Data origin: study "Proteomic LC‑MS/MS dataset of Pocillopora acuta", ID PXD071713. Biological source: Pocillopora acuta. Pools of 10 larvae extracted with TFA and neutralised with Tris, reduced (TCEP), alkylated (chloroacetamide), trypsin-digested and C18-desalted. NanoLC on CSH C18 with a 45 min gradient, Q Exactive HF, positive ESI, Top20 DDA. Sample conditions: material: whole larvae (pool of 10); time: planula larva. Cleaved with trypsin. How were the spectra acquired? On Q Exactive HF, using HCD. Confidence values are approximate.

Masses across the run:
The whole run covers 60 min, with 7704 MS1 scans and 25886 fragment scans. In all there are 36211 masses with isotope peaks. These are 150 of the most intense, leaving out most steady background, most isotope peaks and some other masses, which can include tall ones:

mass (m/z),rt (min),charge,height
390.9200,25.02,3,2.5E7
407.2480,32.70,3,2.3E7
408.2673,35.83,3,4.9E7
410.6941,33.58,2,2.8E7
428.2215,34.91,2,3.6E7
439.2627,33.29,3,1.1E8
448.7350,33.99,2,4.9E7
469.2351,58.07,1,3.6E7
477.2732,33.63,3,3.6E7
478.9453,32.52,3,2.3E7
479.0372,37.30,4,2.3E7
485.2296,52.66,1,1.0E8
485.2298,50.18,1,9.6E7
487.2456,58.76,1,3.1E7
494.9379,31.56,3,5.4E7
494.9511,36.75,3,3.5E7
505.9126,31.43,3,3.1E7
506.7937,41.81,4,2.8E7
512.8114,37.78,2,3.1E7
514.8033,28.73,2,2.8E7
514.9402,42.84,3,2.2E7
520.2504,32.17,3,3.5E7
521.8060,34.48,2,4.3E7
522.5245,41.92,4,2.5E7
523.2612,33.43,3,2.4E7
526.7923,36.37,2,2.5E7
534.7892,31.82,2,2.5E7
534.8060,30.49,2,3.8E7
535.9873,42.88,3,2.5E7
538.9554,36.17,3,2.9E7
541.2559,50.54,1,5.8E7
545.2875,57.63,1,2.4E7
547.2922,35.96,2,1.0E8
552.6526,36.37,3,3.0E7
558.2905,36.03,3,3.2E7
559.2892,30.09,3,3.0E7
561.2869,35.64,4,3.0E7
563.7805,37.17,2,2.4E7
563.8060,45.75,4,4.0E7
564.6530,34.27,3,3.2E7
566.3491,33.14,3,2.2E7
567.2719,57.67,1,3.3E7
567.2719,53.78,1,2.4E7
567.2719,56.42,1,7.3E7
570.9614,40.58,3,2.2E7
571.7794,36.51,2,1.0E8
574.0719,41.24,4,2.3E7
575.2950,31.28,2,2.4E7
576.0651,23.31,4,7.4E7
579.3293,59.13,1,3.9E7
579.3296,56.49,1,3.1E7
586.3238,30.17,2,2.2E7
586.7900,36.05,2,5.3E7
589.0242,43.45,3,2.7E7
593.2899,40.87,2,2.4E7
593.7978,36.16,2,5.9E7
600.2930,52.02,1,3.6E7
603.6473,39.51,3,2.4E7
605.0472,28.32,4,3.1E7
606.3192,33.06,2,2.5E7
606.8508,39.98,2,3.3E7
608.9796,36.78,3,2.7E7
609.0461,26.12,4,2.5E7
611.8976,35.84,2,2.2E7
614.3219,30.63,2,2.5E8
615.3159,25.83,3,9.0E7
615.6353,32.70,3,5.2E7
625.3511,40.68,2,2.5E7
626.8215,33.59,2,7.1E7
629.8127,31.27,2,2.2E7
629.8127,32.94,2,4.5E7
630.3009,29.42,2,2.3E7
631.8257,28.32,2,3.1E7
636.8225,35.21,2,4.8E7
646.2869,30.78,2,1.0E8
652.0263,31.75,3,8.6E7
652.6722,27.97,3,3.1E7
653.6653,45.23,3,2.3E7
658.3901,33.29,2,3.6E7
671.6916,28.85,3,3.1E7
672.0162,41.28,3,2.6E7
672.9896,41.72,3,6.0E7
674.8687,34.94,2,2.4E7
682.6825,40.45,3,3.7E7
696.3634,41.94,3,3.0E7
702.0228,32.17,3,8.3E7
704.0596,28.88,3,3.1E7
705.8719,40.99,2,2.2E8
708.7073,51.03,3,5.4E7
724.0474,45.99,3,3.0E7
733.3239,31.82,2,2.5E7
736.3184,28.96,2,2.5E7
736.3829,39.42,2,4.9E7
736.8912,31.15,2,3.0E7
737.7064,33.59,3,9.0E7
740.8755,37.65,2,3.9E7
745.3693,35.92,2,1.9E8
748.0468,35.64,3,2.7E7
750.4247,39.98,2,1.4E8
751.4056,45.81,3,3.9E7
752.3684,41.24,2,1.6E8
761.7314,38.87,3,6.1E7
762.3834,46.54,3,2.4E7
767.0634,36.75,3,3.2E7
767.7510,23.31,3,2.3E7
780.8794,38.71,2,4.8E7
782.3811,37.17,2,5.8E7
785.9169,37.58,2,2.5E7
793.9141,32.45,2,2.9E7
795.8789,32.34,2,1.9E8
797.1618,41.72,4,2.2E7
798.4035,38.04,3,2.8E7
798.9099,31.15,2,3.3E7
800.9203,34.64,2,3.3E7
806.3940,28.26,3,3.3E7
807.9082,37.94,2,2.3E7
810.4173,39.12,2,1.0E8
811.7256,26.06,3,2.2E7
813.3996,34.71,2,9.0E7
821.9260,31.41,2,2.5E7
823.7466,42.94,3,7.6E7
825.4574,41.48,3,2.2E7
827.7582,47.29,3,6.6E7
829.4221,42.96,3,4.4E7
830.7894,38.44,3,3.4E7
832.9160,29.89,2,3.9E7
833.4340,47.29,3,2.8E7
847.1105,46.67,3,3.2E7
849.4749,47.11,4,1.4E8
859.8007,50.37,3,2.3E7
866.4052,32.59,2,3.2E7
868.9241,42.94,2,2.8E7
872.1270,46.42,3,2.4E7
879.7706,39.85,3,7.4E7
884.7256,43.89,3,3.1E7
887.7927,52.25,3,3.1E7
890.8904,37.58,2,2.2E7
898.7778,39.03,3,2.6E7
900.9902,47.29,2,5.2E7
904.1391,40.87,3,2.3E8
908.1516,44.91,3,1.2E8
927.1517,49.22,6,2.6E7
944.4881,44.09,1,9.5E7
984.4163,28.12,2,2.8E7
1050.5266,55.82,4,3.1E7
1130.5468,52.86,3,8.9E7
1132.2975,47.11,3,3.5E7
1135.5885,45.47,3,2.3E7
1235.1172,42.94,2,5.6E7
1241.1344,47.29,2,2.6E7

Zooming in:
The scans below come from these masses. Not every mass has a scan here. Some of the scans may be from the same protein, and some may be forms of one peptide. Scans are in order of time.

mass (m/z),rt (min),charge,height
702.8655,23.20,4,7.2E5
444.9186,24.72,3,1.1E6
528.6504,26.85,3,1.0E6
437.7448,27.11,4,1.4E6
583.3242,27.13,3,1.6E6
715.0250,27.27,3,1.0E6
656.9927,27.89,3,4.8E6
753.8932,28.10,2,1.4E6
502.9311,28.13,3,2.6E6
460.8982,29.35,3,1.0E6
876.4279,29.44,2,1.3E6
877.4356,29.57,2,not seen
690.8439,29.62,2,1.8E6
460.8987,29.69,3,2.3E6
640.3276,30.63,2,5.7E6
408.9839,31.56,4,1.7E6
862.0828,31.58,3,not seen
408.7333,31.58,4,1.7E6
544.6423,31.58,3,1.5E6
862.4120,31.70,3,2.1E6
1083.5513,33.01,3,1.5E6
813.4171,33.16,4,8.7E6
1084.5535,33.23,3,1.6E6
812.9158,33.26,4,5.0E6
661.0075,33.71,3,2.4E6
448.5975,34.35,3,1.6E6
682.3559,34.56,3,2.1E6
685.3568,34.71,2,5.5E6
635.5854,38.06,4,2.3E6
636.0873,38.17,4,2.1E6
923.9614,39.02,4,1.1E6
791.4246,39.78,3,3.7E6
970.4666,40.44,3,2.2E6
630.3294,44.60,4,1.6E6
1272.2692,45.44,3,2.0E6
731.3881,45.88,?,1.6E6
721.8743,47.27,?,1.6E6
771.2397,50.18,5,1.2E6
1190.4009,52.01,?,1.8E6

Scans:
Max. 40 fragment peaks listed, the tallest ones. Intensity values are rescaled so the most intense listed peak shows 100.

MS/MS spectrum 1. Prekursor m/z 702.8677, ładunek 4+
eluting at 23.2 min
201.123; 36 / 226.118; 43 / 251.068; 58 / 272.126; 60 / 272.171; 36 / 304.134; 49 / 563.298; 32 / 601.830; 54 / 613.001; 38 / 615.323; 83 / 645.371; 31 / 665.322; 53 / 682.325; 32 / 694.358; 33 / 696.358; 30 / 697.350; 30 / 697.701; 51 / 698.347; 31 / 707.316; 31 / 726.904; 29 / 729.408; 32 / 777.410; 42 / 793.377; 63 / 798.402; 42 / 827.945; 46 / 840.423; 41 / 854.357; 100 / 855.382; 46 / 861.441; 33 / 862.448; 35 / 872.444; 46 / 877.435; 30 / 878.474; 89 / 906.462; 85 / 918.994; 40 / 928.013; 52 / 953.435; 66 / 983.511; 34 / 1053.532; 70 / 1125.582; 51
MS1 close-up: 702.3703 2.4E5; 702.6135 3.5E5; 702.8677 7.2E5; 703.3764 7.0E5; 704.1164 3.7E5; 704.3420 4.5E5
Proposed sequence: HAGDIGSSEVVTTTYTTKVQEVKQTK at M+1 (low, 60%)
Protein: FERM domain-containing protein (PMEA_00003672, A0AAU9WAT4, Pocillopora meandrina), if the peptide is right
Fragment assignments: 645.37 -> y11^2+, 698.35 -> precursor-17^4+, 707.32 -> b8-18, 726.90 -> y12^2+, 827.95 -> y14^2+, 854.36 -> b9, 878.47 -> y15^2+, 918.99 -> y16-18^2+, 928.01 -> y16^2+, 953.44 -> b10

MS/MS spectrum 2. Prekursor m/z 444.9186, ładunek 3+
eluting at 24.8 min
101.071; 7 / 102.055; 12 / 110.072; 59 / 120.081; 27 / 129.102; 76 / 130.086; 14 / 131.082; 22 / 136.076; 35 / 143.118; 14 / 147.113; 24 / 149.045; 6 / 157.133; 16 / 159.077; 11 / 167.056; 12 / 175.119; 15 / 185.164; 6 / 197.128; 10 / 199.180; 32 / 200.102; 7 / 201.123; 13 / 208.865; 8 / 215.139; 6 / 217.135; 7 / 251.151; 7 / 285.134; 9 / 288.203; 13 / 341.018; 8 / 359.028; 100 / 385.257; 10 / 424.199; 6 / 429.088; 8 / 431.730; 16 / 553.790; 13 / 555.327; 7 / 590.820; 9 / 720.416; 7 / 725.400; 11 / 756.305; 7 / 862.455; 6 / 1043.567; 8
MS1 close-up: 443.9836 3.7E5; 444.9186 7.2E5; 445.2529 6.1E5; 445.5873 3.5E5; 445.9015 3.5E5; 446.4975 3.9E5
Proposed sequence: LLPFHHDVNIK (high, 90%)
Protein: Selenoprotein F/M domain-containing protein (PMEA_00025184, A0AAU9XMZ0, Pocillopora meandrina)
Fragment assignments: 110.07 -> immonium H, 120.08 -> immonium F, 129.10 -> y1-18, 130.09 -> y1-17, 147.11 -> y1, 199.18 -> a2, 431.73 -> y7^2+, 553.79 -> y9^2+, 725.40 -> y6, 862.46 -> y7

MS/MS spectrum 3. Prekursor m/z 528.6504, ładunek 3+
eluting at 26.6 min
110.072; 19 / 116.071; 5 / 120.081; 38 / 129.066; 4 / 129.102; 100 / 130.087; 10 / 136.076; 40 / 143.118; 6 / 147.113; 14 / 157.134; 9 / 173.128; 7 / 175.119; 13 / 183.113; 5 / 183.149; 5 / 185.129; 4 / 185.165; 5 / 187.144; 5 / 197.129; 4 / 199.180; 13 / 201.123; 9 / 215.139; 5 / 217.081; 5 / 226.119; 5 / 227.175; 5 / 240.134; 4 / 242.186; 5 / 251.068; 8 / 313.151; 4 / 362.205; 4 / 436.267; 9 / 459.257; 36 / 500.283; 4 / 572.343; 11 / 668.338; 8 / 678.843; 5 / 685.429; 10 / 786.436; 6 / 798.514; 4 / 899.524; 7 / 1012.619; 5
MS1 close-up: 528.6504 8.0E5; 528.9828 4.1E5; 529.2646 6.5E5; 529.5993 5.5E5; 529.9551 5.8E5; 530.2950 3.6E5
Proposed sequence: KISKDDVLLIPSGAK (very high, 99%)
Protein: 3-hydroxyanthranilate 3,4-dioxygenase (pdam_00016582, A0A3M6TGP7, Pocillopora damicornis)
Fragment assignments: 129.10 -> y1-18, 130.09 -> y1-17, 147.11 -> y1, 201.12 -> y2-17, 242.19 -> b2, 313.15 -> int(PSGA), 362.21 -> y4, 459.26 -> y5, 572.34 -> b5, 685.43 -> y7, 786.44 -> b7, 798.51 -> y8, 899.52 -> b8, 1012.62 -> b9

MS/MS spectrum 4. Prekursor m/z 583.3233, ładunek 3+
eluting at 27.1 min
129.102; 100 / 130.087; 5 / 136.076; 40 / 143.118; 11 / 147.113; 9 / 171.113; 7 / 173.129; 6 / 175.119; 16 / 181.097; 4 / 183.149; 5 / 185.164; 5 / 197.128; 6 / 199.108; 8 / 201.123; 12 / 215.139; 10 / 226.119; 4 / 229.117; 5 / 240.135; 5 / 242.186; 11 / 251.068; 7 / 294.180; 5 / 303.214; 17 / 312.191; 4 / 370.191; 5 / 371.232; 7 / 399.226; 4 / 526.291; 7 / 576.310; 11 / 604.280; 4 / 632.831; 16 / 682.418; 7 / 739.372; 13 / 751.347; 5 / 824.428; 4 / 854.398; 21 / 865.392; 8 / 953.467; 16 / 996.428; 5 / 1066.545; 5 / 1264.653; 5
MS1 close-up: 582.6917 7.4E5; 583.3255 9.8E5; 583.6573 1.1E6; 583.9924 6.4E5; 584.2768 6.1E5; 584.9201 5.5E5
Proposed sequence: LKEIPTIVDYGTDKR (very high, 99%)
Protein: Thioredoxin domain-containing protein 17 (pdam_00014191, A0A3M6V4T7, Pocillopora damicornis)
Fragment assignments: 136.08 -> immonium Y, 171.11 -> int(PT-28), 175.12 -> y1, 181.10 -> int(PT-18), 197.13 -> int(TI-18), 199.11 -> int(PT), 215.14 -> int(TI), 242.19 -> b2, 294.18 -> int(IPT-18), 303.21 -> y2, 312.19 -> int(IPT), 370.19 -> y6^2+, 371.23 -> b3, 526.29 -> int(PTIVD), 576.31 -> y5, 632.83 -> y11^2+, 682.42 -> b6, 739.37 -> y6, 854.40 -> y7, 953.47 -> y8, 1066.55 -> y9, 1264.65 -> y11

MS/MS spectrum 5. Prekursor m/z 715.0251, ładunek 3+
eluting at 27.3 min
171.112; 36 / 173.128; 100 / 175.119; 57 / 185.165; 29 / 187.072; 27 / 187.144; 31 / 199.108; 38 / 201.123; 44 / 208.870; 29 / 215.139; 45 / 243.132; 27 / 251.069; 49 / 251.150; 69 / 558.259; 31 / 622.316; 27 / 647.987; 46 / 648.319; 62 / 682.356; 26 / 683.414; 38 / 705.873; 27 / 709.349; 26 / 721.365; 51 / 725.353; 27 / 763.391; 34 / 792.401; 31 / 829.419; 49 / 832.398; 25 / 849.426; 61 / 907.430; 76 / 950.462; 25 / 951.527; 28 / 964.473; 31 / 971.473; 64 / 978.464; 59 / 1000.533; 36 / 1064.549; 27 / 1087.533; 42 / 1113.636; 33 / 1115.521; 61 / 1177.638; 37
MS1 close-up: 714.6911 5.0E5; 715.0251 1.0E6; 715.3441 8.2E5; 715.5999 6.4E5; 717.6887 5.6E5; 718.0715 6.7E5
Proposed sequence: SLKDDLNLQHEQGEGGFVR at M+1 (high, 90%)
Protein: FERM domain-containing protein (PMEA_00003672, A0AAU9WAT4, Pocillopora meandrina)
Fragment assignments: 173.13 -> a2, 175.12 -> y1, 201.12 -> b2, 647.99 -> y17^3+, 648.32 -> y17^3+ isotope, 721.37 -> y7, 792.40 -> y14^2+, 832.40 -> y8-17, 849.43 -> y8, 907.43 -> y16^2+, 971.47 -> y17^2+, 978.46 -> y9, 1115.52 -> y10

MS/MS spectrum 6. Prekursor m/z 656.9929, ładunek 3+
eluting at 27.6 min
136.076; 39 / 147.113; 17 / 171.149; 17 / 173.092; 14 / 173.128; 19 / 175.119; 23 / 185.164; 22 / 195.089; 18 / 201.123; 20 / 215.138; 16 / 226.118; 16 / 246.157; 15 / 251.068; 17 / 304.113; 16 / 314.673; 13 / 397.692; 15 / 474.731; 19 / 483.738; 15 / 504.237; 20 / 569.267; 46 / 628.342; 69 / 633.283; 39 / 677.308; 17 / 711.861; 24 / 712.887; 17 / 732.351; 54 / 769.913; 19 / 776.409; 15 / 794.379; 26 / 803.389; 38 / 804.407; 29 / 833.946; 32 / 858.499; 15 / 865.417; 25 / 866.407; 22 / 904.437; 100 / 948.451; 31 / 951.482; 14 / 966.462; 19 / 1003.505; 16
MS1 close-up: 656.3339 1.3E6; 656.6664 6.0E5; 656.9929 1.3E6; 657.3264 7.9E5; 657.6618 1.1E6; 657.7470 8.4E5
Proposed sequence: AERPDPQATVTAVEEEAR (very high, 99%)
Protein: FERM domain-containing protein (PMEA_00003672, A0AAU9WAT4, Pocillopora meandrina)
Fragment assignments: 173.09 -> a2, 173.13 -> int(TV-28), 175.12 -> y1, 201.12 -> int(TV), 226.12 -> int(PQ), 246.16 -> y2, 397.69 -> b7^2+, 474.73 -> b9-18^2+, 483.74 -> b9^2+, 504.24 -> y4, 569.27 -> b5, 633.28 -> y5, 732.35 -> y6, 794.38 -> b7, 803.39 -> y7, 865.42 -> b8, 904.44 -> y8, 948.45 -> b9-18, 966.46 -> b9, 1003.51 -> y9

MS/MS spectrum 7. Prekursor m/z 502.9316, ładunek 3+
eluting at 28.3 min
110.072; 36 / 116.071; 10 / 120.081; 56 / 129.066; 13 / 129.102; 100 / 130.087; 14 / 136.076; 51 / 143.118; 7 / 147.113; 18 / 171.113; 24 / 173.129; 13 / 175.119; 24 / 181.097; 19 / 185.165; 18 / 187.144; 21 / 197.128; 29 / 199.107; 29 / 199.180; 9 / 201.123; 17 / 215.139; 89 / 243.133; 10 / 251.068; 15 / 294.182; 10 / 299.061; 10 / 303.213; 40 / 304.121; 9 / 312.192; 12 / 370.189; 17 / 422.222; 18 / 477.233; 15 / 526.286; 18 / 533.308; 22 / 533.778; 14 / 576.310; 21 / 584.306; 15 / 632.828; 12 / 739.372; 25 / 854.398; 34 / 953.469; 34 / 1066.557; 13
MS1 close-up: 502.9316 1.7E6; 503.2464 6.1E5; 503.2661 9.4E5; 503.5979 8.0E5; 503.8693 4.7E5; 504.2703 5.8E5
Relative to scan 4, this peptide measures about 241.18 Da lighter. Recurring here: scan 4's y2, y5, y6, y6^2+, y7, y8, y9 and y11^2+.
Proposed sequence: EIPTIVDYGTDKR (very high, 99%)
Protein: Thioredoxin domain-containing protein 17 (pdam_00014191, A0A3M6V4T7, Pocillopora damicornis)
Fragment assignments: 136.08 -> immonium Y, 171.11 -> int(PT-28), 175.12 -> y1, 181.10 -> int(PT-18), 199.11 -> int(PT), 215.14 -> a2, 243.13 -> b2, 303.21 -> y2, 312.19 -> a3, 370.19 -> y6^2+, 422.22 -> y11^3+, 477.23 -> y8^2+, 526.29 -> int(PTIVD), 533.78 -> y9^2+, 576.31 -> y5, 584.31 -> y10^2+, 632.83 -> y11^2+, 739.37 -> y6, 854.40 -> y7, 953.47 -> y8, 1066.56 -> y9

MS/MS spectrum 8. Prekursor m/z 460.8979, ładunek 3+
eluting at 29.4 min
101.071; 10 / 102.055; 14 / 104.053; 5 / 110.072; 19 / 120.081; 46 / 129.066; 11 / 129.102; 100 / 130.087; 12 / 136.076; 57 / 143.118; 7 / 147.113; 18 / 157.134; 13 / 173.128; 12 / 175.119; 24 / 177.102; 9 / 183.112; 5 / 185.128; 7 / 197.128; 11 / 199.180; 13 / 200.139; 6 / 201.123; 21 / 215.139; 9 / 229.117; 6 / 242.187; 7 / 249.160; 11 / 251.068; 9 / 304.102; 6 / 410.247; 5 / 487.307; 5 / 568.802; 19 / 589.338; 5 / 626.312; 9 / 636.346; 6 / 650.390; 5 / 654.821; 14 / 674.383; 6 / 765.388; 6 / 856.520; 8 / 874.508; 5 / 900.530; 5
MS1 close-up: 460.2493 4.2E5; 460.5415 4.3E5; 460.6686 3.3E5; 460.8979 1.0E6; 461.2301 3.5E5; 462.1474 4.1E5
Proposed sequence: LLEEMEAKFDR (high, 90%)
Protein: Protein lin-7 homolog (PMEA_00001740, A0AAU9WCH5, Pocillopora meandrina)
Fragment assignments: 102.06 -> immonium E, 104.05 -> immonium M, 120.08 -> immonium F, 175.12 -> y1, 199.18 -> a2, 636.35 -> y5, 765.39 -> y6

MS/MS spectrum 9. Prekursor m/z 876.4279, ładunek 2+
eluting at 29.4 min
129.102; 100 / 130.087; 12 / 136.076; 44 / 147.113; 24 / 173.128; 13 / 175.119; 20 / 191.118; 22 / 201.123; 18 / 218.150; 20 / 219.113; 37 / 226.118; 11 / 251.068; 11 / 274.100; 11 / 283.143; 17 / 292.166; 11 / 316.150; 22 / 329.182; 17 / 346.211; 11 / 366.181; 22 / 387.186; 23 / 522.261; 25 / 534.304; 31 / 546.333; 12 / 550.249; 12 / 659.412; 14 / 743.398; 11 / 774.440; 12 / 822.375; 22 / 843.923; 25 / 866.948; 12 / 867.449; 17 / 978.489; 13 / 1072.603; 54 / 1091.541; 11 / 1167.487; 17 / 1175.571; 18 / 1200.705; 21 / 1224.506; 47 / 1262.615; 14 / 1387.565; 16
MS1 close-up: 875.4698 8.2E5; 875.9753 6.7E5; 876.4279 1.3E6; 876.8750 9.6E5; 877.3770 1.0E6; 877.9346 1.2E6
Proposed sequence: KLLACDSDGLSDPYVR (low, 55%)
Protein: Uncharacterized protein (PMEA_00012855, A0AAU9WVK3, Pocillopora meandrina), if the peptide is right
Fragment assignments: 136.08 -> immonium Y, 175.12 -> y1, 534.30 -> y4

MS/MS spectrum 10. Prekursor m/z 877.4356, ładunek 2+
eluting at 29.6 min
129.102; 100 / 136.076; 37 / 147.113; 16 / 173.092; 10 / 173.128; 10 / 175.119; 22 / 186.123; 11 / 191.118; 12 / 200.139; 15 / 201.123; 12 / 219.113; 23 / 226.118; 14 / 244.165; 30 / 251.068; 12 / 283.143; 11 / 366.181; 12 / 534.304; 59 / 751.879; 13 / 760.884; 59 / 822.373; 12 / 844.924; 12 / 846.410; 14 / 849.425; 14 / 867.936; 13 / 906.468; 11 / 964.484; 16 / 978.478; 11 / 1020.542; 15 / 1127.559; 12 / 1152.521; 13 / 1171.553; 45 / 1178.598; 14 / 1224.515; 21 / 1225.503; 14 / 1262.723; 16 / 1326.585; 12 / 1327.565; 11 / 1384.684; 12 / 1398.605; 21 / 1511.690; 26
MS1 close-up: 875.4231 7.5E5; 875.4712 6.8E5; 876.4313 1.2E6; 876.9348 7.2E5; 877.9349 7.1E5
Proposed sequence: KLLACDSDGLSDPYVR at M+2 (moderate, 80%)
Protein: Uncharacterized protein (PMEA_00012855, A0AAU9WVK3, Pocillopora meandrina), if the peptide is right
Fragment assignments: 136.08 -> immonium Y, 175.12 -> y1, 534.30 -> y4, 846.41 -> b8, 867.94 -> precursor-17^2+, 906.47 -> y8, 1326.59 -> y12

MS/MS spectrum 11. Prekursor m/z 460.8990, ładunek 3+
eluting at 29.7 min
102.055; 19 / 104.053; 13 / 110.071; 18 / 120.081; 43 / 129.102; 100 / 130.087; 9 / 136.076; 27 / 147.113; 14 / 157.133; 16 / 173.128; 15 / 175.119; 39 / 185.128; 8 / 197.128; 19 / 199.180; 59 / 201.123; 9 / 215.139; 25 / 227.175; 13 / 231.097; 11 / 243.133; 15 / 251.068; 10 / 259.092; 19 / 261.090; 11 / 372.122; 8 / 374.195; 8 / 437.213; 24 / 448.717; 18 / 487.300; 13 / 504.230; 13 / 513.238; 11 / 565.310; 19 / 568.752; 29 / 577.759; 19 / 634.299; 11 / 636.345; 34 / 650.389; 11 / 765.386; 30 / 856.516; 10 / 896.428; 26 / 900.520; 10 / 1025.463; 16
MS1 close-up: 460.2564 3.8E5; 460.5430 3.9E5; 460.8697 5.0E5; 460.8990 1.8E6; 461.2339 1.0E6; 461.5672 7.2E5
Same precursor as scan 8 and at about the same time. Recurring here: that scan's y1, y5 and y6.
Proposed sequence: LLEEMEAKFDR (very high, 99%)
Protein: Protein lin-7 homolog (PMEA_00001740, A0AAU9WCH5, Pocillopora meandrina)
Fragment assignments: 102.06 -> immonium E, 104.05 -> immonium M, 120.08 -> immonium F, 175.12 -> y1, 199.18 -> a2, 215.14 -> int(LE-28), 227.18 -> b2, 231.10 -> int(EE-28), 243.13 -> int(LE), 259.09 -> int(EE), 261.09 -> int(EM), 374.20 -> y6-18^2+, 437.21 -> y3, 448.72 -> y7^2+, 504.23 -> y8-18^2+, 513.24 -> y8^2+, 565.31 -> y4, 568.75 -> y9-18^2+, 577.76 -> y9^2+, 634.30 -> y10^2+, 636.35 -> y5, 765.39 -> y6, 896.43 -> y7, 1025.46 -> y8

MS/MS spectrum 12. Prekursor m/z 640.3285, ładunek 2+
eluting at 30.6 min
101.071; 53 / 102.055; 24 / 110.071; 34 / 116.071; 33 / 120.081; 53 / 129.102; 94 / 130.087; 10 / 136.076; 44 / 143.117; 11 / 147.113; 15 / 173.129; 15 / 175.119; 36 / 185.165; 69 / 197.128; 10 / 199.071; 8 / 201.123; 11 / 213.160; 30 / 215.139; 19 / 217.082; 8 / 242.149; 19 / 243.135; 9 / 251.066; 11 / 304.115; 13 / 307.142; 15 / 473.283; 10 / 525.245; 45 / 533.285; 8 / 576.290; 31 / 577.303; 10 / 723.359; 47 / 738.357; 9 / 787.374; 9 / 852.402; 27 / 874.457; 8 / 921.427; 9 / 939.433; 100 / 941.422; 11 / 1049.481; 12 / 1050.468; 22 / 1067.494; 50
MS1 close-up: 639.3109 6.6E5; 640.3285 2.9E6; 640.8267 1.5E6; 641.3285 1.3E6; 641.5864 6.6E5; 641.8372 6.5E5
Proposed sequence: VLQSEFCNAIR (high, 90%)
Protein: Protein lin-7 homolog (PMEA_00001740, A0AAU9WCH5, Pocillopora meandrina)
Fragment assignments: 101.07 -> immonium Q, 102.06 -> immonium E, 120.08 -> immonium F, 175.12 -> y1, 185.17 -> a2, 199.07 -> int(SE-18), 213.16 -> b2, 217.08 -> int(SE), 242.15 -> int(LQ), 473.28 -> y4, 525.25 -> y9-18^2+, 576.29 -> y5, 723.36 -> y6, 852.40 -> y7, 939.43 -> y8, 1049.48 -> y9-18, 1050.47 -> y9-17, 1067.49 -> y9

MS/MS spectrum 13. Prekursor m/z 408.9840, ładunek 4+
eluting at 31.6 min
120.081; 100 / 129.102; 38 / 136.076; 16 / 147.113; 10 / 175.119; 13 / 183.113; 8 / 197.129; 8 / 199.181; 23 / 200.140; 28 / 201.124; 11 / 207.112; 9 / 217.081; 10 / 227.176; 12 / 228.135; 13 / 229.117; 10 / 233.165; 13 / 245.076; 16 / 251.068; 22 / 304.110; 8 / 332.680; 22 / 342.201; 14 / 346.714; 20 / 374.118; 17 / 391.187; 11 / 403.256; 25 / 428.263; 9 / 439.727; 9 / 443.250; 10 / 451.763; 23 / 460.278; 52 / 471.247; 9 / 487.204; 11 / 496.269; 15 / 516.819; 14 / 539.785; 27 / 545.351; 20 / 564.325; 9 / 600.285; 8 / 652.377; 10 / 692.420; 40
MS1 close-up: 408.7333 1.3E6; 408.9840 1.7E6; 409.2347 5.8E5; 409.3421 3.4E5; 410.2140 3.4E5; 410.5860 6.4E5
Proposed sequence: LLDEEINLFNKRK at M+1 (very high, 99%)
Protein: Septin (pdam_00021392, A0A3M6UXL2, Pocillopora damicornis)
Fragment assignments: 120.08 -> immonium F, 129.10 -> y1-18, 147.11 -> y1, 199.18 -> a2, 200.14 -> int(IN-28), 201.12 -> int(LD-28), 217.08 -> int(DE-28), 227.18 -> b2, 228.14 -> int(IN), 229.12 -> int(LD), 245.08 -> int(DE), 342.20 -> b3, 346.71 -> y5^2+, 374.12 -> int(DEE), 403.26 -> y6^2+, 443.25 -> a4, 451.76 -> y7-17^2+, 460.28 -> y7^2+, 471.25 -> b4, 487.20 -> int(LDEE), 516.82 -> y8^2+, 545.35 -> y4, 600.29 -> b5, 692.42 -> y5

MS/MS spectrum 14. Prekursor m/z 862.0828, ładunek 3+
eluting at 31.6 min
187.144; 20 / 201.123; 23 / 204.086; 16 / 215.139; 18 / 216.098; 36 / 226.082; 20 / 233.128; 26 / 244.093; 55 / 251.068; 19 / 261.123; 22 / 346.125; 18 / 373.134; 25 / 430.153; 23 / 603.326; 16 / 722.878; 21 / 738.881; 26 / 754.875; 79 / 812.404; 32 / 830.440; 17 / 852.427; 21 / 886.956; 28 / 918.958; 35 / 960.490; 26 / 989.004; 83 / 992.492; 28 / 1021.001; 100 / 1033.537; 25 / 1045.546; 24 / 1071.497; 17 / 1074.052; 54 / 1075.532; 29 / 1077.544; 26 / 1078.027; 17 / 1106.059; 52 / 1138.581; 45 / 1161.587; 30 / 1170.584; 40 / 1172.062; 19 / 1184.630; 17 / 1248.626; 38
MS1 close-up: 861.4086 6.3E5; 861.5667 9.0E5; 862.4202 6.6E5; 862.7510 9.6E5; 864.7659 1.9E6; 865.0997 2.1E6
Proposed sequence: NEEGLGFNVM[+15.9949]GGREQNSPIYISR at M+1 (high, 90%)
Protein: Protein lin-7 homolog (PMEA_00001740, A0AAU9WCH5, Pocillopora meandrina)
Fragment assignments: 201.12 -> int(IS), 216.10 -> a2, 226.08 -> b2-18, 244.09 -> b2, 373.13 -> b3, 430.15 -> b4, 738.88 -> y13^2+, 812.40 -> y14^2+, 886.96 -> y16-64^2+, 918.96 -> y16^2+, 960.49 -> y17-64^2+, 989.00 -> y18-64^2+, 992.49 -> y17^2+, 1021.00 -> y18^2+, 1045.55 -> y19-64^2+, 1074.05 -> y20-64^2+, 1077.54 -> y19^2+, 1106.06 -> y20^2+, 1138.58 -> y21-64^2+, 1161.59 -> y21-18^2+, 1170.58 -> y21^2+

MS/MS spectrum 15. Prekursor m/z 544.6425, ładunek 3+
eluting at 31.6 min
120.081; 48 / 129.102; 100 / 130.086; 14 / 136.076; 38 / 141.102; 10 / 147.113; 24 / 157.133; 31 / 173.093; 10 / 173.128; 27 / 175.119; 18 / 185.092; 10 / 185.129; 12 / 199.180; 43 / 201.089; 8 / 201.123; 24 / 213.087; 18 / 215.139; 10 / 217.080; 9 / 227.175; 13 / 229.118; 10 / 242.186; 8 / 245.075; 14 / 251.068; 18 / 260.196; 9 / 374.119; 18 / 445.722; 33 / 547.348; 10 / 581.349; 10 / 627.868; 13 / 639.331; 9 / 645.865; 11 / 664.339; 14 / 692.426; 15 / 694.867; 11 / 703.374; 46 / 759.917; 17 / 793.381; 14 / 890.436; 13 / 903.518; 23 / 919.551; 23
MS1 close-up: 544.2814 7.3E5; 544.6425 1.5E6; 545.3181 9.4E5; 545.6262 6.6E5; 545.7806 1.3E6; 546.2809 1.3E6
Proposed sequence: LLDEEINLFNKRK (very high, 99%)
Protein: Septin (pdam_00021392, A0A3M6UXL2, Pocillopora damicornis)
Fragment assignments: 120.08 -> immonium F, 129.10 -> y1-18, 130.09 -> y1-17, 147.11 -> y1, 199.18 -> a2, 227.18 -> b2, 374.12 -> int(DEE), 581.35 -> y9^2+, 645.87 -> y10^2+, 692.43 -> y5, 694.87 -> y11-17^2+, 703.37 -> y11^2+, 759.92 -> y12^2+, 919.55 -> y7

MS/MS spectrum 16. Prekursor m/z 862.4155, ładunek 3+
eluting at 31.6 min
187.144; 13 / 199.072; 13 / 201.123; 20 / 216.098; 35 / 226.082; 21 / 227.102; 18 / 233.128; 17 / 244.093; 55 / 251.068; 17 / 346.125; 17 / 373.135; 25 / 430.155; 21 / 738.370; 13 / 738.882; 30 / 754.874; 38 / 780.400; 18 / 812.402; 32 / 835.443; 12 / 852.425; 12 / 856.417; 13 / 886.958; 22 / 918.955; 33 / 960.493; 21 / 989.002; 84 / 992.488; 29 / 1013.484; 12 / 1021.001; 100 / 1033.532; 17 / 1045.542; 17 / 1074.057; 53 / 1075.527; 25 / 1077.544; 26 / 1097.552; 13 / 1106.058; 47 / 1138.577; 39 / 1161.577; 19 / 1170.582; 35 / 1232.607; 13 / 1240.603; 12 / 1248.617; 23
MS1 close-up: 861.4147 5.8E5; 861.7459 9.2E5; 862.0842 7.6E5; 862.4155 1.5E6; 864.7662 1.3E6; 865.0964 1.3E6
Proposed sequence: NEEGLGFNVM[+15.9949]GGREQNSPIYISR at M+2 (high, 90%)
Protein: Protein lin-7 homolog (PMEA_00001740, A0AAU9WCH5, Pocillopora meandrina)
Fragment assignments: 201.12 -> int(IS), 216.10 -> a2, 226.08 -> b2-18, 244.09 -> b2, 373.14 -> b3, 430.16 -> b4, 738.88 -> y13^2+, 780.40 -> y14-64^2+, 812.40 -> y14^2+, 886.96 -> y16-64^2+, 918.96 -> y16^2+, 960.49 -> y17-64^2+, 989.00 -> y18-64^2+, 992.49 -> y17^2+, 1021.00 -> y18^2+, 1045.54 -> y19-64^2+, 1074.06 -> y20-64^2+, 1077.54 -> y19^2+, 1097.55 -> y20-17^2+, 1106.06 -> y20^2+, 1138.58 -> y21-64^2+, 1161.58 -> y21-18^2+, 1170.58 -> y21^2+

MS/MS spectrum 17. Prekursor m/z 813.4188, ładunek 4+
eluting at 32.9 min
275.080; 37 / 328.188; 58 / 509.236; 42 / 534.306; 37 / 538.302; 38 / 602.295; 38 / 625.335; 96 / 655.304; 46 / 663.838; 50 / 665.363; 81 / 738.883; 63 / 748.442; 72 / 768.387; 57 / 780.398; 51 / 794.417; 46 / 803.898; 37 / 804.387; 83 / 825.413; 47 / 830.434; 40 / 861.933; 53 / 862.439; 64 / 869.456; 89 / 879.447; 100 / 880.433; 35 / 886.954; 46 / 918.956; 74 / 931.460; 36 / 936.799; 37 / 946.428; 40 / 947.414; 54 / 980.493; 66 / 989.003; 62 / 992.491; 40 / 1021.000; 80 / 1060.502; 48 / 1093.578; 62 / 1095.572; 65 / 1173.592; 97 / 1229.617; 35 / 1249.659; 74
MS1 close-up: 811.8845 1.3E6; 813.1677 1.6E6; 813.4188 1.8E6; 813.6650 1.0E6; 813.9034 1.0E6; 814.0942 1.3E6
Proposed sequence: VVELPKNEEGLGFNVM[+15.9949]GGREQNSPIYISR at M+2 (high, 90%)
Protein: Protein lin-7 homolog (PMEA_00001740, A0AAU9WCH5, Pocillopora meandrina)
Fragment assignments: 328.19 -> b3, 538.30 -> y4, 655.30 -> int(PKNEEG), 738.88 -> y13^2+, 748.44 -> y6, 803.90 -> y14-17^2+, 861.93 -> y15^2+, 862.44 -> y15^2+ isotope, 886.95 -> b16^2+, 918.96 -> y16^2+, 936.80 -> y25^3+, 989.00 -> y18-64^2+, 992.49 -> y17^2+, 1021.00 -> y18^2+, 1095.57 -> b10

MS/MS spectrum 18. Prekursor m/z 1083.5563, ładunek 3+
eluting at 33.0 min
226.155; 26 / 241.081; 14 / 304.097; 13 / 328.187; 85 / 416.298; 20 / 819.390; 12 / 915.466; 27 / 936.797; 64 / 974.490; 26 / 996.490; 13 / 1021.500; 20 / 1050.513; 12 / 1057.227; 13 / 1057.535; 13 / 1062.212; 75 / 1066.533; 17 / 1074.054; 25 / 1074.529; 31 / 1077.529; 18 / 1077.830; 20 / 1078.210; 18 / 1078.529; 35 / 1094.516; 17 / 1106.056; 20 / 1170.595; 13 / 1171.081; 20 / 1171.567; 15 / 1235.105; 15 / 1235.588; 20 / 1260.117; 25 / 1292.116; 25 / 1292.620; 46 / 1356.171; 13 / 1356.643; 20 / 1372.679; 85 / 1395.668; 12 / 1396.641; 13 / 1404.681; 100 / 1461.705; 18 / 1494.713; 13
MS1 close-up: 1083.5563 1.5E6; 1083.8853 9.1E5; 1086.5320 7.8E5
Proposed sequence: VVELPKNEEGLGFNVM[+15.9949]GGREQNSPIYISR (high, 90%)
Protein: Protein lin-7 homolog (PMEA_00001740, A0AAU9WCH5, Pocillopora meandrina)
Fragment assignments: 328.19 -> b3, 915.47 -> b17^2+, 974.49 -> y26^3+, 1021.50 -> b9-17, 1062.21 -> precursor-64^3+, 1074.05 -> y20-64^2+, 1077.53 -> y19^2+, 1078.53 -> b10-17, 1106.06 -> y20^2+, 1170.60 -> y21^2+, 1235.11 -> y22^2+, 1260.12 -> y23-64^2+, 1292.12 -> y23^2+, 1292.62 -> y23^2+ isotope, 1356.17 -> b25^2+, 1395.67 -> y25-18^2+, 1404.68 -> y25^2+

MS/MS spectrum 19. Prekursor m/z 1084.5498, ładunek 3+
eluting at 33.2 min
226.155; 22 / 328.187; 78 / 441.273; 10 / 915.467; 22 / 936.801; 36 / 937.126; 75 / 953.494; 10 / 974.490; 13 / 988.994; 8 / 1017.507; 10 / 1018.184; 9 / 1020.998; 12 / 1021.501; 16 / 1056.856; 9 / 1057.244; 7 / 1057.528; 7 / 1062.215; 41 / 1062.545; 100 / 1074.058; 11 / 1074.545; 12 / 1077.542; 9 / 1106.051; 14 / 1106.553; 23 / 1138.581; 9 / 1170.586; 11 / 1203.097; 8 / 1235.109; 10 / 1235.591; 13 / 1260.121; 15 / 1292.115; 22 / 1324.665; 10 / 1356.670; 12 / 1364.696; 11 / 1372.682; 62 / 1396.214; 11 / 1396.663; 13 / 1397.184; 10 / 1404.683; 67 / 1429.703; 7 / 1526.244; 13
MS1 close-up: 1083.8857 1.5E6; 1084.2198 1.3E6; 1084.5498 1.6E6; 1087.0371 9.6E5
Proposed sequence: VVELPKNEEGLGFNVM[+15.9949]GGREQNSPIYISR at M+3 (moderate, 80%)
Protein: Protein lin-7 homolog (PMEA_00001740, A0AAU9WCH5, Pocillopora meandrina), if the peptide is right
Fragment assignments: 328.19 -> b3, 441.27 -> b4, 915.47 -> b17^2+, 974.49 -> y26^3+, 988.99 -> y18-64^2+, 1017.51 -> y27^3+, 1021.00 -> y18^2+, 1021.50 -> b9-17, 1062.22 -> precursor-64^3+, 1062.55 -> precursor-64^3+ isotope, 1074.06 -> y20-64^2+, 1077.54 -> y19^2+, 1106.05 -> y20^2+, 1106.55 -> y20^2+ isotope, 1138.58 -> y21-64^2+, 1170.59 -> y21^2+, 1203.10 -> y22-64^2+, 1235.11 -> y22^2+, 1260.12 -> y23-64^2+, 1292.12 -> y23^2+, 1372.68 -> y25-64^2+, 1404.68 -> y25^2+

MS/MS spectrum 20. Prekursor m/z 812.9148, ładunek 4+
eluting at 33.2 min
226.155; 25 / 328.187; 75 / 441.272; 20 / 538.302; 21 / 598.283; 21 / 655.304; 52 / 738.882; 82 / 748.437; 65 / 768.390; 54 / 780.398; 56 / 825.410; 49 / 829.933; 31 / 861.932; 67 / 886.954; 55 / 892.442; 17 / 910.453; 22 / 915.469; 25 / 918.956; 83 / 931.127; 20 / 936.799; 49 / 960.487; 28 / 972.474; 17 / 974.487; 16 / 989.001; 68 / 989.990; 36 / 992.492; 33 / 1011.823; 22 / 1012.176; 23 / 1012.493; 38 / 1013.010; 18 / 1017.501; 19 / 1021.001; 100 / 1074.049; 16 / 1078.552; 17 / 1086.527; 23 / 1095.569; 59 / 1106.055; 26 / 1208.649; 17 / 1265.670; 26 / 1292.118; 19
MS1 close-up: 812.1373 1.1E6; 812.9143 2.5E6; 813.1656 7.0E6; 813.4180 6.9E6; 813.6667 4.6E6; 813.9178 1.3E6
Same neutral mass as scan 18, in a different charge state and at about the same time. Recurring here: that scan's b3, b17^2+, y20^2+, y23^2+ and y26^3+.
Proposed sequence: VVELPKNEEGLGFNVM[+15.9949]GGREQNSPIYISR (very high, 99%)
Protein: Protein lin-7 homolog (PMEA_00001740, A0AAU9WCH5, Pocillopora meandrina)
Fragment assignments: 226.16 -> int(PK), 328.19 -> b3, 441.27 -> b4, 538.30 -> y4, 598.28 -> int(PKNEE), 655.30 -> int(PKNEEG), 738.88 -> y13^2+, 748.44 -> y6, 829.93 -> y15-64^2+, 861.93 -> y15^2+, 886.95 -> b16^2+, 910.45 -> y16-17^2+, 915.47 -> b17^2+, 918.96 -> y16^2+, 936.80 -> y25^3+, 960.49 -> y17-64^2+, 974.49 -> y26^3+, 989.00 -> y18-64^2+, 992.49 -> y17^2+, 1012.49 -> y18-17^2+, 1013.01 -> b19-18^2+, 1017.50 -> y27^3+, 1021.00 -> y18^2+, 1074.05 -> y20-64^2+, 1078.55 -> b10-17, 1086.53 -> b20^2+, 1095.57 -> b10, 1106.06 -> y20^2+, 1208.65 -> b11, 1265.67 -> b12, 1292.12 -> y23^2+

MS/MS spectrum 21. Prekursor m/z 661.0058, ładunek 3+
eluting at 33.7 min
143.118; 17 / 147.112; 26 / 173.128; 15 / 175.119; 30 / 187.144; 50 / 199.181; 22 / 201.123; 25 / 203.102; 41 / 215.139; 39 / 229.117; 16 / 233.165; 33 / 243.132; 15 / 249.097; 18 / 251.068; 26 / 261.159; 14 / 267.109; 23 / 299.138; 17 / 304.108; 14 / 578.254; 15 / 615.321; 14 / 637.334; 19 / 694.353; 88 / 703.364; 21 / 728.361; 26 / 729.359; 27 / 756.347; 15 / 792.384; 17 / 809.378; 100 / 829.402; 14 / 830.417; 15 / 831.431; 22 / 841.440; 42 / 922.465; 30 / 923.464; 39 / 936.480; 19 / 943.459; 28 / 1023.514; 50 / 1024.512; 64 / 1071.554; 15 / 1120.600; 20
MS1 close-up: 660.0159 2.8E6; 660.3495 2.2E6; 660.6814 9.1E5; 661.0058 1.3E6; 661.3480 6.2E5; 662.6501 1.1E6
Proposed sequence: EHTLDITVKNDVSFFSK at M+1 (high, 90%)
Protein: Uncharacterized protein (PMEA_00012855, A0AAU9WVK3, Pocillopora meandrina)
Fragment assignments: 147.11 -> y1, 249.10 -> b2-18, 267.11 -> b2, 578.25 -> b5-18, 615.32 -> y5, 792.38 -> b7-18, 829.40 -> y7, 943.46 -> y8, 1071.55 -> y9

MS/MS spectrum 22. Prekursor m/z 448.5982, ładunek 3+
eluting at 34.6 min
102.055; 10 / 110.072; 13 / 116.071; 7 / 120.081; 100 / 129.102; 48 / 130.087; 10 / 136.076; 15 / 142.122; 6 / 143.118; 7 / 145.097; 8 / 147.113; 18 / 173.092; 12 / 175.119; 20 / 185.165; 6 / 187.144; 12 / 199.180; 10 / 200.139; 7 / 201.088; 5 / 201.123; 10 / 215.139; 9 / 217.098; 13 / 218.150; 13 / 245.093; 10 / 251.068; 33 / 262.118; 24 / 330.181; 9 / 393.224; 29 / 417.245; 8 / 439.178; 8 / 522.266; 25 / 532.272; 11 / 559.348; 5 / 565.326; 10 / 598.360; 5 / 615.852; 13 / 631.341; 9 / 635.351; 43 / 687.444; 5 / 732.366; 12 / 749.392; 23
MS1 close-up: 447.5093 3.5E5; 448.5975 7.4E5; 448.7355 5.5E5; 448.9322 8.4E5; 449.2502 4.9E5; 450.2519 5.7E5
Proposed sequence: LTAEELKDIIAK (very high, 99%)
Protein: FERM domain-containing protein (PMEA_00003672, A0AAU9WAT4, Pocillopora meandrina)
Fragment assignments: 102.06 -> immonium E, 129.10 -> y1-18, 130.09 -> y1-17, 147.11 -> y1, 187.14 -> a2, 200.14 -> y2-18, 201.12 -> y2-17, 215.14 -> b2, 218.15 -> y2, 393.22 -> b7^2+, 559.35 -> y5, 565.33 -> y10^2+, 615.85 -> y11^2+, 687.44 -> y6

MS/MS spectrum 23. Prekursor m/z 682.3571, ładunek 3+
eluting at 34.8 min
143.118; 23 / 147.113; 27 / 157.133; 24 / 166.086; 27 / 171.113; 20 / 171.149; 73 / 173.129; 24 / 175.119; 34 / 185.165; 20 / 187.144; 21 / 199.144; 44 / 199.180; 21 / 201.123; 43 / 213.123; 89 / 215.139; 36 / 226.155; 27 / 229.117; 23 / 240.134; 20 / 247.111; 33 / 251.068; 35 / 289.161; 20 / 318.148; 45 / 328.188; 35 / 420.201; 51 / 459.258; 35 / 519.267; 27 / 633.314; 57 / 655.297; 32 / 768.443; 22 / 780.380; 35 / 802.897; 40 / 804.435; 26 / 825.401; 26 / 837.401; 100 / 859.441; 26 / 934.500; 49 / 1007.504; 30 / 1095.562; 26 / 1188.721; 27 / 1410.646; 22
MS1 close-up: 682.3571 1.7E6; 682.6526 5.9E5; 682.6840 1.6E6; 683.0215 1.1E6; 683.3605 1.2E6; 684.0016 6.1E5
Proposed sequence: VVELPKNEEGLGFNVMGGR (very high, 99%)
Protein: Protein lin-7 homolog (PMEA_00001740, A0AAU9WCH5, Pocillopora meandrina)
Fragment assignments: 143.12 -> int(GL-28), 171.11 -> int(GL), 171.15 -> a2, 175.12 -> y1, 199.14 -> b2, 201.12 -> int(VE-28), 226.16 -> int(PK), 229.12 -> int(VE), 289.16 -> y3, 328.19 -> b3, 420.20 -> y4, 519.27 -> y5, 633.31 -> y6, 780.38 -> y7, 802.90 -> y15^2+, 804.44 -> b15-18^2+, 837.40 -> y8, 859.44 -> y16^2+, 1007.50 -> y10, 1095.56 -> b10

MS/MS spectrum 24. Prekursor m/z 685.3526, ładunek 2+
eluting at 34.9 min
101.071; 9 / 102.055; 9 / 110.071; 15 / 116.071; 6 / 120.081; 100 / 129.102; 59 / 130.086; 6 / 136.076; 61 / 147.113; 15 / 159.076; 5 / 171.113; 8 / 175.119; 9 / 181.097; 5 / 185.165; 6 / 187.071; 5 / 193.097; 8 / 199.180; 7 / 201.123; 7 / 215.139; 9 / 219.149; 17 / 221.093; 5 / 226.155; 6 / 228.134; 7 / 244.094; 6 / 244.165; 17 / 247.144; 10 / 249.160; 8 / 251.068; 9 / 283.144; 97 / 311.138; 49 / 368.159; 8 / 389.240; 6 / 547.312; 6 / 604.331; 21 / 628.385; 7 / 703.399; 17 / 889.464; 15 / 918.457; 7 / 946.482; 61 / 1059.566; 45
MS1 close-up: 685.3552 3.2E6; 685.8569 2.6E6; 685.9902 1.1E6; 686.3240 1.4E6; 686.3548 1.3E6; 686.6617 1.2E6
Proposed sequence: FYLGGEVGSALEK (very high, 99%)
Protein: Macro domain-containing protein (pdam_00014900, A0A3M6UK74, Pocillopora damicornis)
Fragment assignments: 102.06 -> immonium E, 120.08 -> immonium F, 129.10 -> y1-18, 130.09 -> y1-17, 136.08 -> immonium Y, 147.11 -> y1, 159.08 -> int(SA), 171.11 -> int(LG), 187.07 -> int(GE), 228.13 -> int(LGG), 244.09 -> int(GGE), 283.14 -> a2, 311.14 -> b2, 389.24 -> y3, 547.31 -> y5, 604.33 -> y6, 703.40 -> y7, 889.46 -> y9, 946.48 -> y10, 1059.57 -> y11

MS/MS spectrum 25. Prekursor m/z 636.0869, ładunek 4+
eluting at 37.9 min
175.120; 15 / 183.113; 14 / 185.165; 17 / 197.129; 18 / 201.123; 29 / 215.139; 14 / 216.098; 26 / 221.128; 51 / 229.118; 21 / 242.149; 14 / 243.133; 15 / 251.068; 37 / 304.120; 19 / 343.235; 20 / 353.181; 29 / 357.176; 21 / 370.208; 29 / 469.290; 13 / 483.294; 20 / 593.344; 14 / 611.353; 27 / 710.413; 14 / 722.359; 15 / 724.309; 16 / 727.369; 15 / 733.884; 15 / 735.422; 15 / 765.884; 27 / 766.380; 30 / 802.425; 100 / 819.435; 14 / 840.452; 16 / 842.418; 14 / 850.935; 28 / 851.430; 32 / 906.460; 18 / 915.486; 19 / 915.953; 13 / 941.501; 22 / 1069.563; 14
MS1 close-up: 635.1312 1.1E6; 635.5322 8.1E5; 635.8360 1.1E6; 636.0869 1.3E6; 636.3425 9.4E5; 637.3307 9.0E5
Proposed sequence: QLQLQVEGLSNLM[+15.9949]QTLEEHKGK at M+2 (very high, 98%)
Protein: Thioredoxin domain-containing protein 17 (pdam_00014191, A0A3M6V4T7, Pocillopora damicornis)
Fragment assignments: 242.15 -> b2, 243.13 -> y6^3+, 353.18 -> b3-17, 357.18 -> int(QVE), 370.21 -> b3, 469.29 -> y4, 483.29 -> b4, 593.34 -> b5-18, 611.35 -> b5, 710.41 -> b6, 722.36 -> y12^2+, 727.37 -> y6, 733.88 -> y13-64^2+, 765.88 -> y13^2+, 766.38 -> y13^2+ isotope, 840.45 -> y7, 842.42 -> y15-17^2+, 850.94 -> y15^2+, 851.43 -> y15^2+ isotope, 906.46 -> y16-18^2+, 941.50 -> y8, 1069.56 -> y9

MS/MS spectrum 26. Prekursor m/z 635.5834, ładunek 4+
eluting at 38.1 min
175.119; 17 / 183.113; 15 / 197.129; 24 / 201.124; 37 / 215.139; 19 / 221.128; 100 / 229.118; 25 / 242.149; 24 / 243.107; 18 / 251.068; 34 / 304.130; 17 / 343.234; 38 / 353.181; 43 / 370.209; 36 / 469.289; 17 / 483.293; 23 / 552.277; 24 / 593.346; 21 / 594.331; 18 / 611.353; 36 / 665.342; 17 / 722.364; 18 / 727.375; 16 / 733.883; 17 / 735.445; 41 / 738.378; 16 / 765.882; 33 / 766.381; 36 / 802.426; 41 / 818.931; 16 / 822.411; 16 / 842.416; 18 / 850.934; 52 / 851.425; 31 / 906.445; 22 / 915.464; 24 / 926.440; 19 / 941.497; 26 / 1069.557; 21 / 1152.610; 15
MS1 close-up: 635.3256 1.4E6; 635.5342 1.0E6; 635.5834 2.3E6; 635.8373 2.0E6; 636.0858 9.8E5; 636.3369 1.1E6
Proposed sequence: QLQLQVEGLSNLM[+15.9949]QTLEEHKGK (very high, 99%)
Protein: Thioredoxin domain-containing protein 17 (pdam_00014191, A0A3M6V4T7, Pocillopora damicornis)
Fragment assignments: 183.11 -> int(LS-18), 197.13 -> int(TL-18), 201.12 -> int(LS), 215.14 -> int(TL), 229.12 -> int(VE), 242.15 -> b2, 353.18 -> b3-17, 370.21 -> b3, 469.29 -> y4, 483.29 -> b4, 593.35 -> b5-18, 594.33 -> b5-17, 611.35 -> b5, 665.34 -> y11^2+, 722.36 -> y12^2+, 727.38 -> y6, 733.88 -> y13-64^2+, 765.88 -> y13^2+, 766.38 -> y13^2+ isotope, 818.93 -> y15-64^2+, 822.41 -> y14^2+, 842.42 -> y15-17^2+, 850.93 -> y15^2+, 906.45 -> y16-18^2+, 915.46 -> y16^2+, 941.50 -> y8, 1069.56 -> y9

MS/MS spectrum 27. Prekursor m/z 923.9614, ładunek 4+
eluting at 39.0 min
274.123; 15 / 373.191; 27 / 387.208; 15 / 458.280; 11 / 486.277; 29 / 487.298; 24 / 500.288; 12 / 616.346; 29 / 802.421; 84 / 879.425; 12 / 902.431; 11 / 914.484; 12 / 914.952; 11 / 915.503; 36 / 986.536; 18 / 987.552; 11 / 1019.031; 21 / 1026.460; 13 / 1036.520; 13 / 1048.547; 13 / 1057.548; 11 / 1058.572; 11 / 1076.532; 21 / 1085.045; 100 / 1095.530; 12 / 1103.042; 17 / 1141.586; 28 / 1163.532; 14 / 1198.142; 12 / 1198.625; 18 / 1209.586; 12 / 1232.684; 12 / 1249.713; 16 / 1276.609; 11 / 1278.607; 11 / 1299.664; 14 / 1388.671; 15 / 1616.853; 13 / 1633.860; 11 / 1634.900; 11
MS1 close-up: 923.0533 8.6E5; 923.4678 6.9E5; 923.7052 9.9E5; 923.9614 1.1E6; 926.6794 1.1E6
Proposed sequence: TITETM[+15.9949]RVVDDEGNIIKTGDPDTDAAIWEAIQR at M+3 (high, 90%)
Protein: FERM domain-containing protein (PMEA_00003672, A0AAU9WAT4, Pocillopora meandrina)
Fragment assignments: 487.30 -> y4, 616.35 -> y5, 802.42 -> y6, 902.43 -> b16^2+, 915.50 -> y7, 986.54 -> y8, 1036.52 -> b19-18^2+, 1048.55 -> y19-17^2+, 1103.04 -> b20^2+, 1388.67 -> y12

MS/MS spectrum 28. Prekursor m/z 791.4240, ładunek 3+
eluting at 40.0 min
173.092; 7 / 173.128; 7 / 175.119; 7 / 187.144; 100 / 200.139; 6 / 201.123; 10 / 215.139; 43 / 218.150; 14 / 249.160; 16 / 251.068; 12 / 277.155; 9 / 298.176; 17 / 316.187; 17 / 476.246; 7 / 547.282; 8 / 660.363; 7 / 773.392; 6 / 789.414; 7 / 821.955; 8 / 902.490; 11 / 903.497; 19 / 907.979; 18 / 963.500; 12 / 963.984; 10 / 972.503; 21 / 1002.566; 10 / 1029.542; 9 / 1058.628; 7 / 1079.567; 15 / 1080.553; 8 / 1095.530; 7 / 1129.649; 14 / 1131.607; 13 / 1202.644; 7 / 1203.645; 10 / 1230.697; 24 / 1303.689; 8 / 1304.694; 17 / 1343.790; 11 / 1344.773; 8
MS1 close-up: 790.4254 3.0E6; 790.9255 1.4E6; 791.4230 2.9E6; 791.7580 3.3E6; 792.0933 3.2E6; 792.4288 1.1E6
Proposed sequence: TITIEGDGNQLTAEELKDIIAK (high, 90%)
Protein: FERM domain-containing protein (PMEA_00003672, A0AAU9WAT4, Pocillopora meandrina)
Fragment assignments: 173.09 -> int(TA), 187.14 -> a2, 200.14 -> y2-18, 201.12 -> y2-17, 215.14 -> b2, 218.15 -> y2, 298.18 -> b3-18, 316.19 -> b3, 821.96 -> y15^2+, 907.98 -> y17^2+, 963.50 -> y18-18^2+, 963.98 -> y18-17^2+, 972.50 -> y18^2+, 1079.57 -> y20^2+, 1129.65 -> y10, 1230.70 -> y11, 1343.79 -> y12

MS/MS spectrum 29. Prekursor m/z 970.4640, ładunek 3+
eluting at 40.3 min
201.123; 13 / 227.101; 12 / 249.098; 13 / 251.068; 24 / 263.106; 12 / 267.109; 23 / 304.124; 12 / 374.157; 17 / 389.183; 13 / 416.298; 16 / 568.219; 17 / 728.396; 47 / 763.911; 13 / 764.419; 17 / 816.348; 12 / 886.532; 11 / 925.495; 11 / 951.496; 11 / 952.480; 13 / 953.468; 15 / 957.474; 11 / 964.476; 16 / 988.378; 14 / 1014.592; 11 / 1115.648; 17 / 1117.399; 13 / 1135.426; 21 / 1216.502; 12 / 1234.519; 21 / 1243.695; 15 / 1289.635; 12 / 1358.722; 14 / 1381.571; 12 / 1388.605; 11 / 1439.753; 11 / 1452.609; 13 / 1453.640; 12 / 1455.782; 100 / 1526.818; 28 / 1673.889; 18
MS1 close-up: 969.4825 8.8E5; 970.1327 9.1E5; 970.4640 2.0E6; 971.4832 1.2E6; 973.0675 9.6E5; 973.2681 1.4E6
Proposed sequence: EHGTDYLDGM[+15.9949]VFAPDQTQELLDKIR at M+2 (very high, 99%)
Protein: FERM domain-containing protein (PMEA_00003672, A0AAU9WAT4, Pocillopora meandrina)
Fragment assignments: 249.10 -> b2-18, 267.11 -> b2, 416.30 -> y3, 568.22 -> b10^2+, 728.40 -> y12^2+, 763.91 -> y13^2+, 764.42 -> y13^2+ isotope, 816.35 -> b7, 886.53 -> y7, 951.50 -> y16-18^2+, 1014.59 -> y8, 1115.65 -> y9, 1135.43 -> b10, 1216.50 -> b11-18, 1234.52 -> b11, 1243.70 -> y10, 1358.72 -> y11, 1381.57 -> b12, 1388.61 -> b13-64, 1452.61 -> b13, 1455.78 -> y12, 1526.82 -> y13, 1673.89 -> y14

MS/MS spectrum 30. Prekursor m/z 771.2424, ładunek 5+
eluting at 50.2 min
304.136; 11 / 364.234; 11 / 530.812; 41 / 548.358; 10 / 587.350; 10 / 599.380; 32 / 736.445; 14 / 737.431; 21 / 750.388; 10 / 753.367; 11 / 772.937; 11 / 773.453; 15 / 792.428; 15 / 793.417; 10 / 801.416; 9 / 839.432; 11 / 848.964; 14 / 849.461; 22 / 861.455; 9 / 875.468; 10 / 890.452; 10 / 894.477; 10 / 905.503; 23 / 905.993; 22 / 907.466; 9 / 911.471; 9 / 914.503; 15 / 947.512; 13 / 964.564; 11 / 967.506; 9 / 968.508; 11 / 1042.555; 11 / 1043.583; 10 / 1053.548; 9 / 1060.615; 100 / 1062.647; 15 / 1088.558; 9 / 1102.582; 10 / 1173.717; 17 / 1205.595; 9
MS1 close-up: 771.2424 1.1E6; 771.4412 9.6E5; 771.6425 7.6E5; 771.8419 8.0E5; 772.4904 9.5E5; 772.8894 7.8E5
Proposed sequence: HILLAVANDEELHQLLKGVTIASGGVLPNIHPELLK (high, 90%)
Protein: Macro domain-containing protein (pdam_00014900, A0A3M6UK74, Pocillopora damicornis)
Fragment assignments: 364.23 -> b3, 530.81 -> y9^2+, 548.36 -> b5, 587.35 -> y10^2+, 599.38 -> y5, 736.45 -> y6, 737.43 -> y14^2+, 772.94 -> y15^2+, 792.43 -> b14^2+, 848.96 -> b15^2+, 849.46 -> b15^2+ isotope, 905.50 -> b16^2+, 1043.58 -> y9-17, 1060.62 -> y9, 1173.72 -> y10, 1205.60 -> b11

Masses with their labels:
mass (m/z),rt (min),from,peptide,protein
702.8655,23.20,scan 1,HAGDIGSSEVVTTTYTTKVQEVKQTK at M+1 (uncertain),"FERM domain-containing protein (A0AAU9WAT4), if the peptide is right"
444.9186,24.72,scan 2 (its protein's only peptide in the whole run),LLPFHHDVNIK,Selenoprotein F/M domain-containing protein (A0AAU9XMZ0) (rests on one peptide)
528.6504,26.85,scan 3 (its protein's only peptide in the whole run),KISKDDVLLIPSGAK,"3-hydroxyanthranilate 3,4-dioxygenase (A0A3M6TGP7) (rests on one peptide)"
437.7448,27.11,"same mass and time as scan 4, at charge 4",LKEIPTIVDYGTDKR,Thioredoxin domain-containing protein 17 (A0A3M6V4T7)
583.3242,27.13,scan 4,LKEIPTIVDYGTDKR,Thioredoxin domain-containing protein 17 (A0A3M6V4T7)
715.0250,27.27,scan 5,SLKDDLNLQHEQGEGGFVR at M+1,FERM domain-containing protein (A0AAU9WAT4)
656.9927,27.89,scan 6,AERPDPQATVTAVEEEAR,FERM domain-containing protein (A0AAU9WAT4)
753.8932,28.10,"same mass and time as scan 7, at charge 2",EIPTIVDYGTDKR,Thioredoxin domain-containing protein 17 (A0A3M6V4T7)
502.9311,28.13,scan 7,EIPTIVDYGTDKR,Thioredoxin domain-containing protein 17 (A0A3M6V4T7)
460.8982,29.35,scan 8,LLEEMEAKFDR,Protein lin-7 homolog (A0AAU9WCH5)
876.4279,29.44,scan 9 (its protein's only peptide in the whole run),KLLACDSDGLSDPYVR (uncertain),"Uncharacterized protein (A0AAU9WVK3), if the peptide is right (rests on one peptide)"
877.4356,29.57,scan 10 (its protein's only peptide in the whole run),KLLACDSDGLSDPYVR at M+2 (uncertain),"Uncharacterized protein (A0AAU9WVK3), if the peptide is right (rests on one peptide)"
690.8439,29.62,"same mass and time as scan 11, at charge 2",LLEEMEAKFDR,Protein lin-7 homolog (A0AAU9WCH5)
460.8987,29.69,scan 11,LLEEMEAKFDR,Protein lin-7 homolog (A0AAU9WCH5)
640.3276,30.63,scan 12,VLQSEFCNAIR,Protein lin-7 homolog (A0AAU9WCH5)
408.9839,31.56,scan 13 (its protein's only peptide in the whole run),LLDEEINLFNKRK at M+1,Septin (A0A3M6UXL2) (rests on one peptide)
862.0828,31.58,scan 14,NEEGLGFNVM[+15.9949]GGREQNSPIYISR at M+1,Protein lin-7 homolog (A0AAU9WCH5)
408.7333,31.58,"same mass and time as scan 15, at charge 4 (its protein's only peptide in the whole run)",LLDEEINLFNKRK,Septin (A0A3M6UXL2) (rests on one peptide)
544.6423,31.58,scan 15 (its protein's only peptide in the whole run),LLDEEINLFNKRK,Septin (A0A3M6UXL2) (rests on one peptide)
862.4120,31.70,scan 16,NEEGLGFNVM[+15.9949]GGREQNSPIYISR at M+2,Protein lin-7 homolog (A0AAU9WCH5)
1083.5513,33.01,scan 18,VVELPKNEEGLGFNVM[+15.9949]GGREQNSPIYISR,Protein lin-7 homolog (A0AAU9WCH5)
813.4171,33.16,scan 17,VVELPKNEEGLGFNVM[+15.9949]GGREQNSPIYISR at M+2,Protein lin-7 homolog (A0AAU9WCH5)
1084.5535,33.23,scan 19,VVELPKNEEGLGFNVM[+15.9949]GGREQNSPIYISR at M+3 (uncertain),"Protein lin-7 homolog (A0AAU9WCH5), if the peptide is right"
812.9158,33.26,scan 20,VVELPKNEEGLGFNVM[+15.9949]GGREQNSPIYISR,Protein lin-7 homolog (A0AAU9WCH5)
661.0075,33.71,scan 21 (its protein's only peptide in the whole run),EHTLDITVKNDVSFFSK at M+1,Uncharacterized protein (A0AAU9WVK3) (rests on one peptide)
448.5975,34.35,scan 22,LTAEELKDIIAK,FERM domain-containing protein (A0AAU9WAT4)
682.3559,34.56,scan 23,VVELPKNEEGLGFNVMGGR,Protein lin-7 homolog (A0AAU9WCH5)
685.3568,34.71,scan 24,FYLGGEVGSALEK,Macro domain-containing protein (A0A3M6UK74)
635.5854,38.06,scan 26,QLQLQVEGLSNLM[+15.9949]QTLEEHKGK,Thioredoxin domain-containing protein 17 (A0A3M6V4T7)
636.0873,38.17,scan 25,QLQLQVEGLSNLM[+15.9949]QTLEEHKGK at M+2,Thioredoxin domain-containing protein 17 (A0A3M6V4T7)
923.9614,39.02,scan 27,TITETM[+15.9949]RVVDDEGNIIKTGDPDTDAAIWEAIQR at M+3,FERM domain-containing protein (A0AAU9WAT4)
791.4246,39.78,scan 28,TITIEGDGNQLTAEELKDIIAK,FERM domain-containing protein (A0AAU9WAT4)
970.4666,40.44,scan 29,EHGTDYLDGM[+15.9949]VFAPDQTQELLDKIR at M+2,FERM domain-containing protein (A0AAU9WAT4)
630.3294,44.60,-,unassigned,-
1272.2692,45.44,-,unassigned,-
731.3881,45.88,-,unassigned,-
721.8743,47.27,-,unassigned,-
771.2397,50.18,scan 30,HILLAVANDEELHQLLKGVTIASGGVLPNIHPELLK,Macro domain-containing protein (A0A3M6UK74)
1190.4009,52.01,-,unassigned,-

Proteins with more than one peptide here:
- Scans 4, 7, 25 and 26: 3 peptides of Thioredoxin domain-containing protein 17 (pdam_00014191, A0A3M6V4T7, Pocillopora damicornis). These scans cover residues 6-27 and 94-108 of its 126 residues.
- Scans 5, 6, 22, 27, 28 and 29: 6 peptides of FERM domain-containing protein (PMEA_00003672, A0AAU9WAT4, Pocillopora meandrina). These scans cover residues 164-188, 461-478, 696-714, 870-891 and 918-950 of its 974 residues. Scan 1 may belong here too.
- Scans 8, 11, 12, 14, 16, 17, 18, 20 and 23: 5 peptides of Protein lin-7 homolog (PMEA_00001740, A0AAU9WCH5, Pocillopora meandrina). These scans cover residues 40-50, 92-120 and 176-186 of its 211 residues. Scan 19 may belong here too.
- Scans 24 and 30: 2 peptides of Macro domain-containing protein (pdam_00014900, A0A3M6UK74, Pocillopora damicornis). These scans cover residues 82-117 and 228-240 of its 377 residues.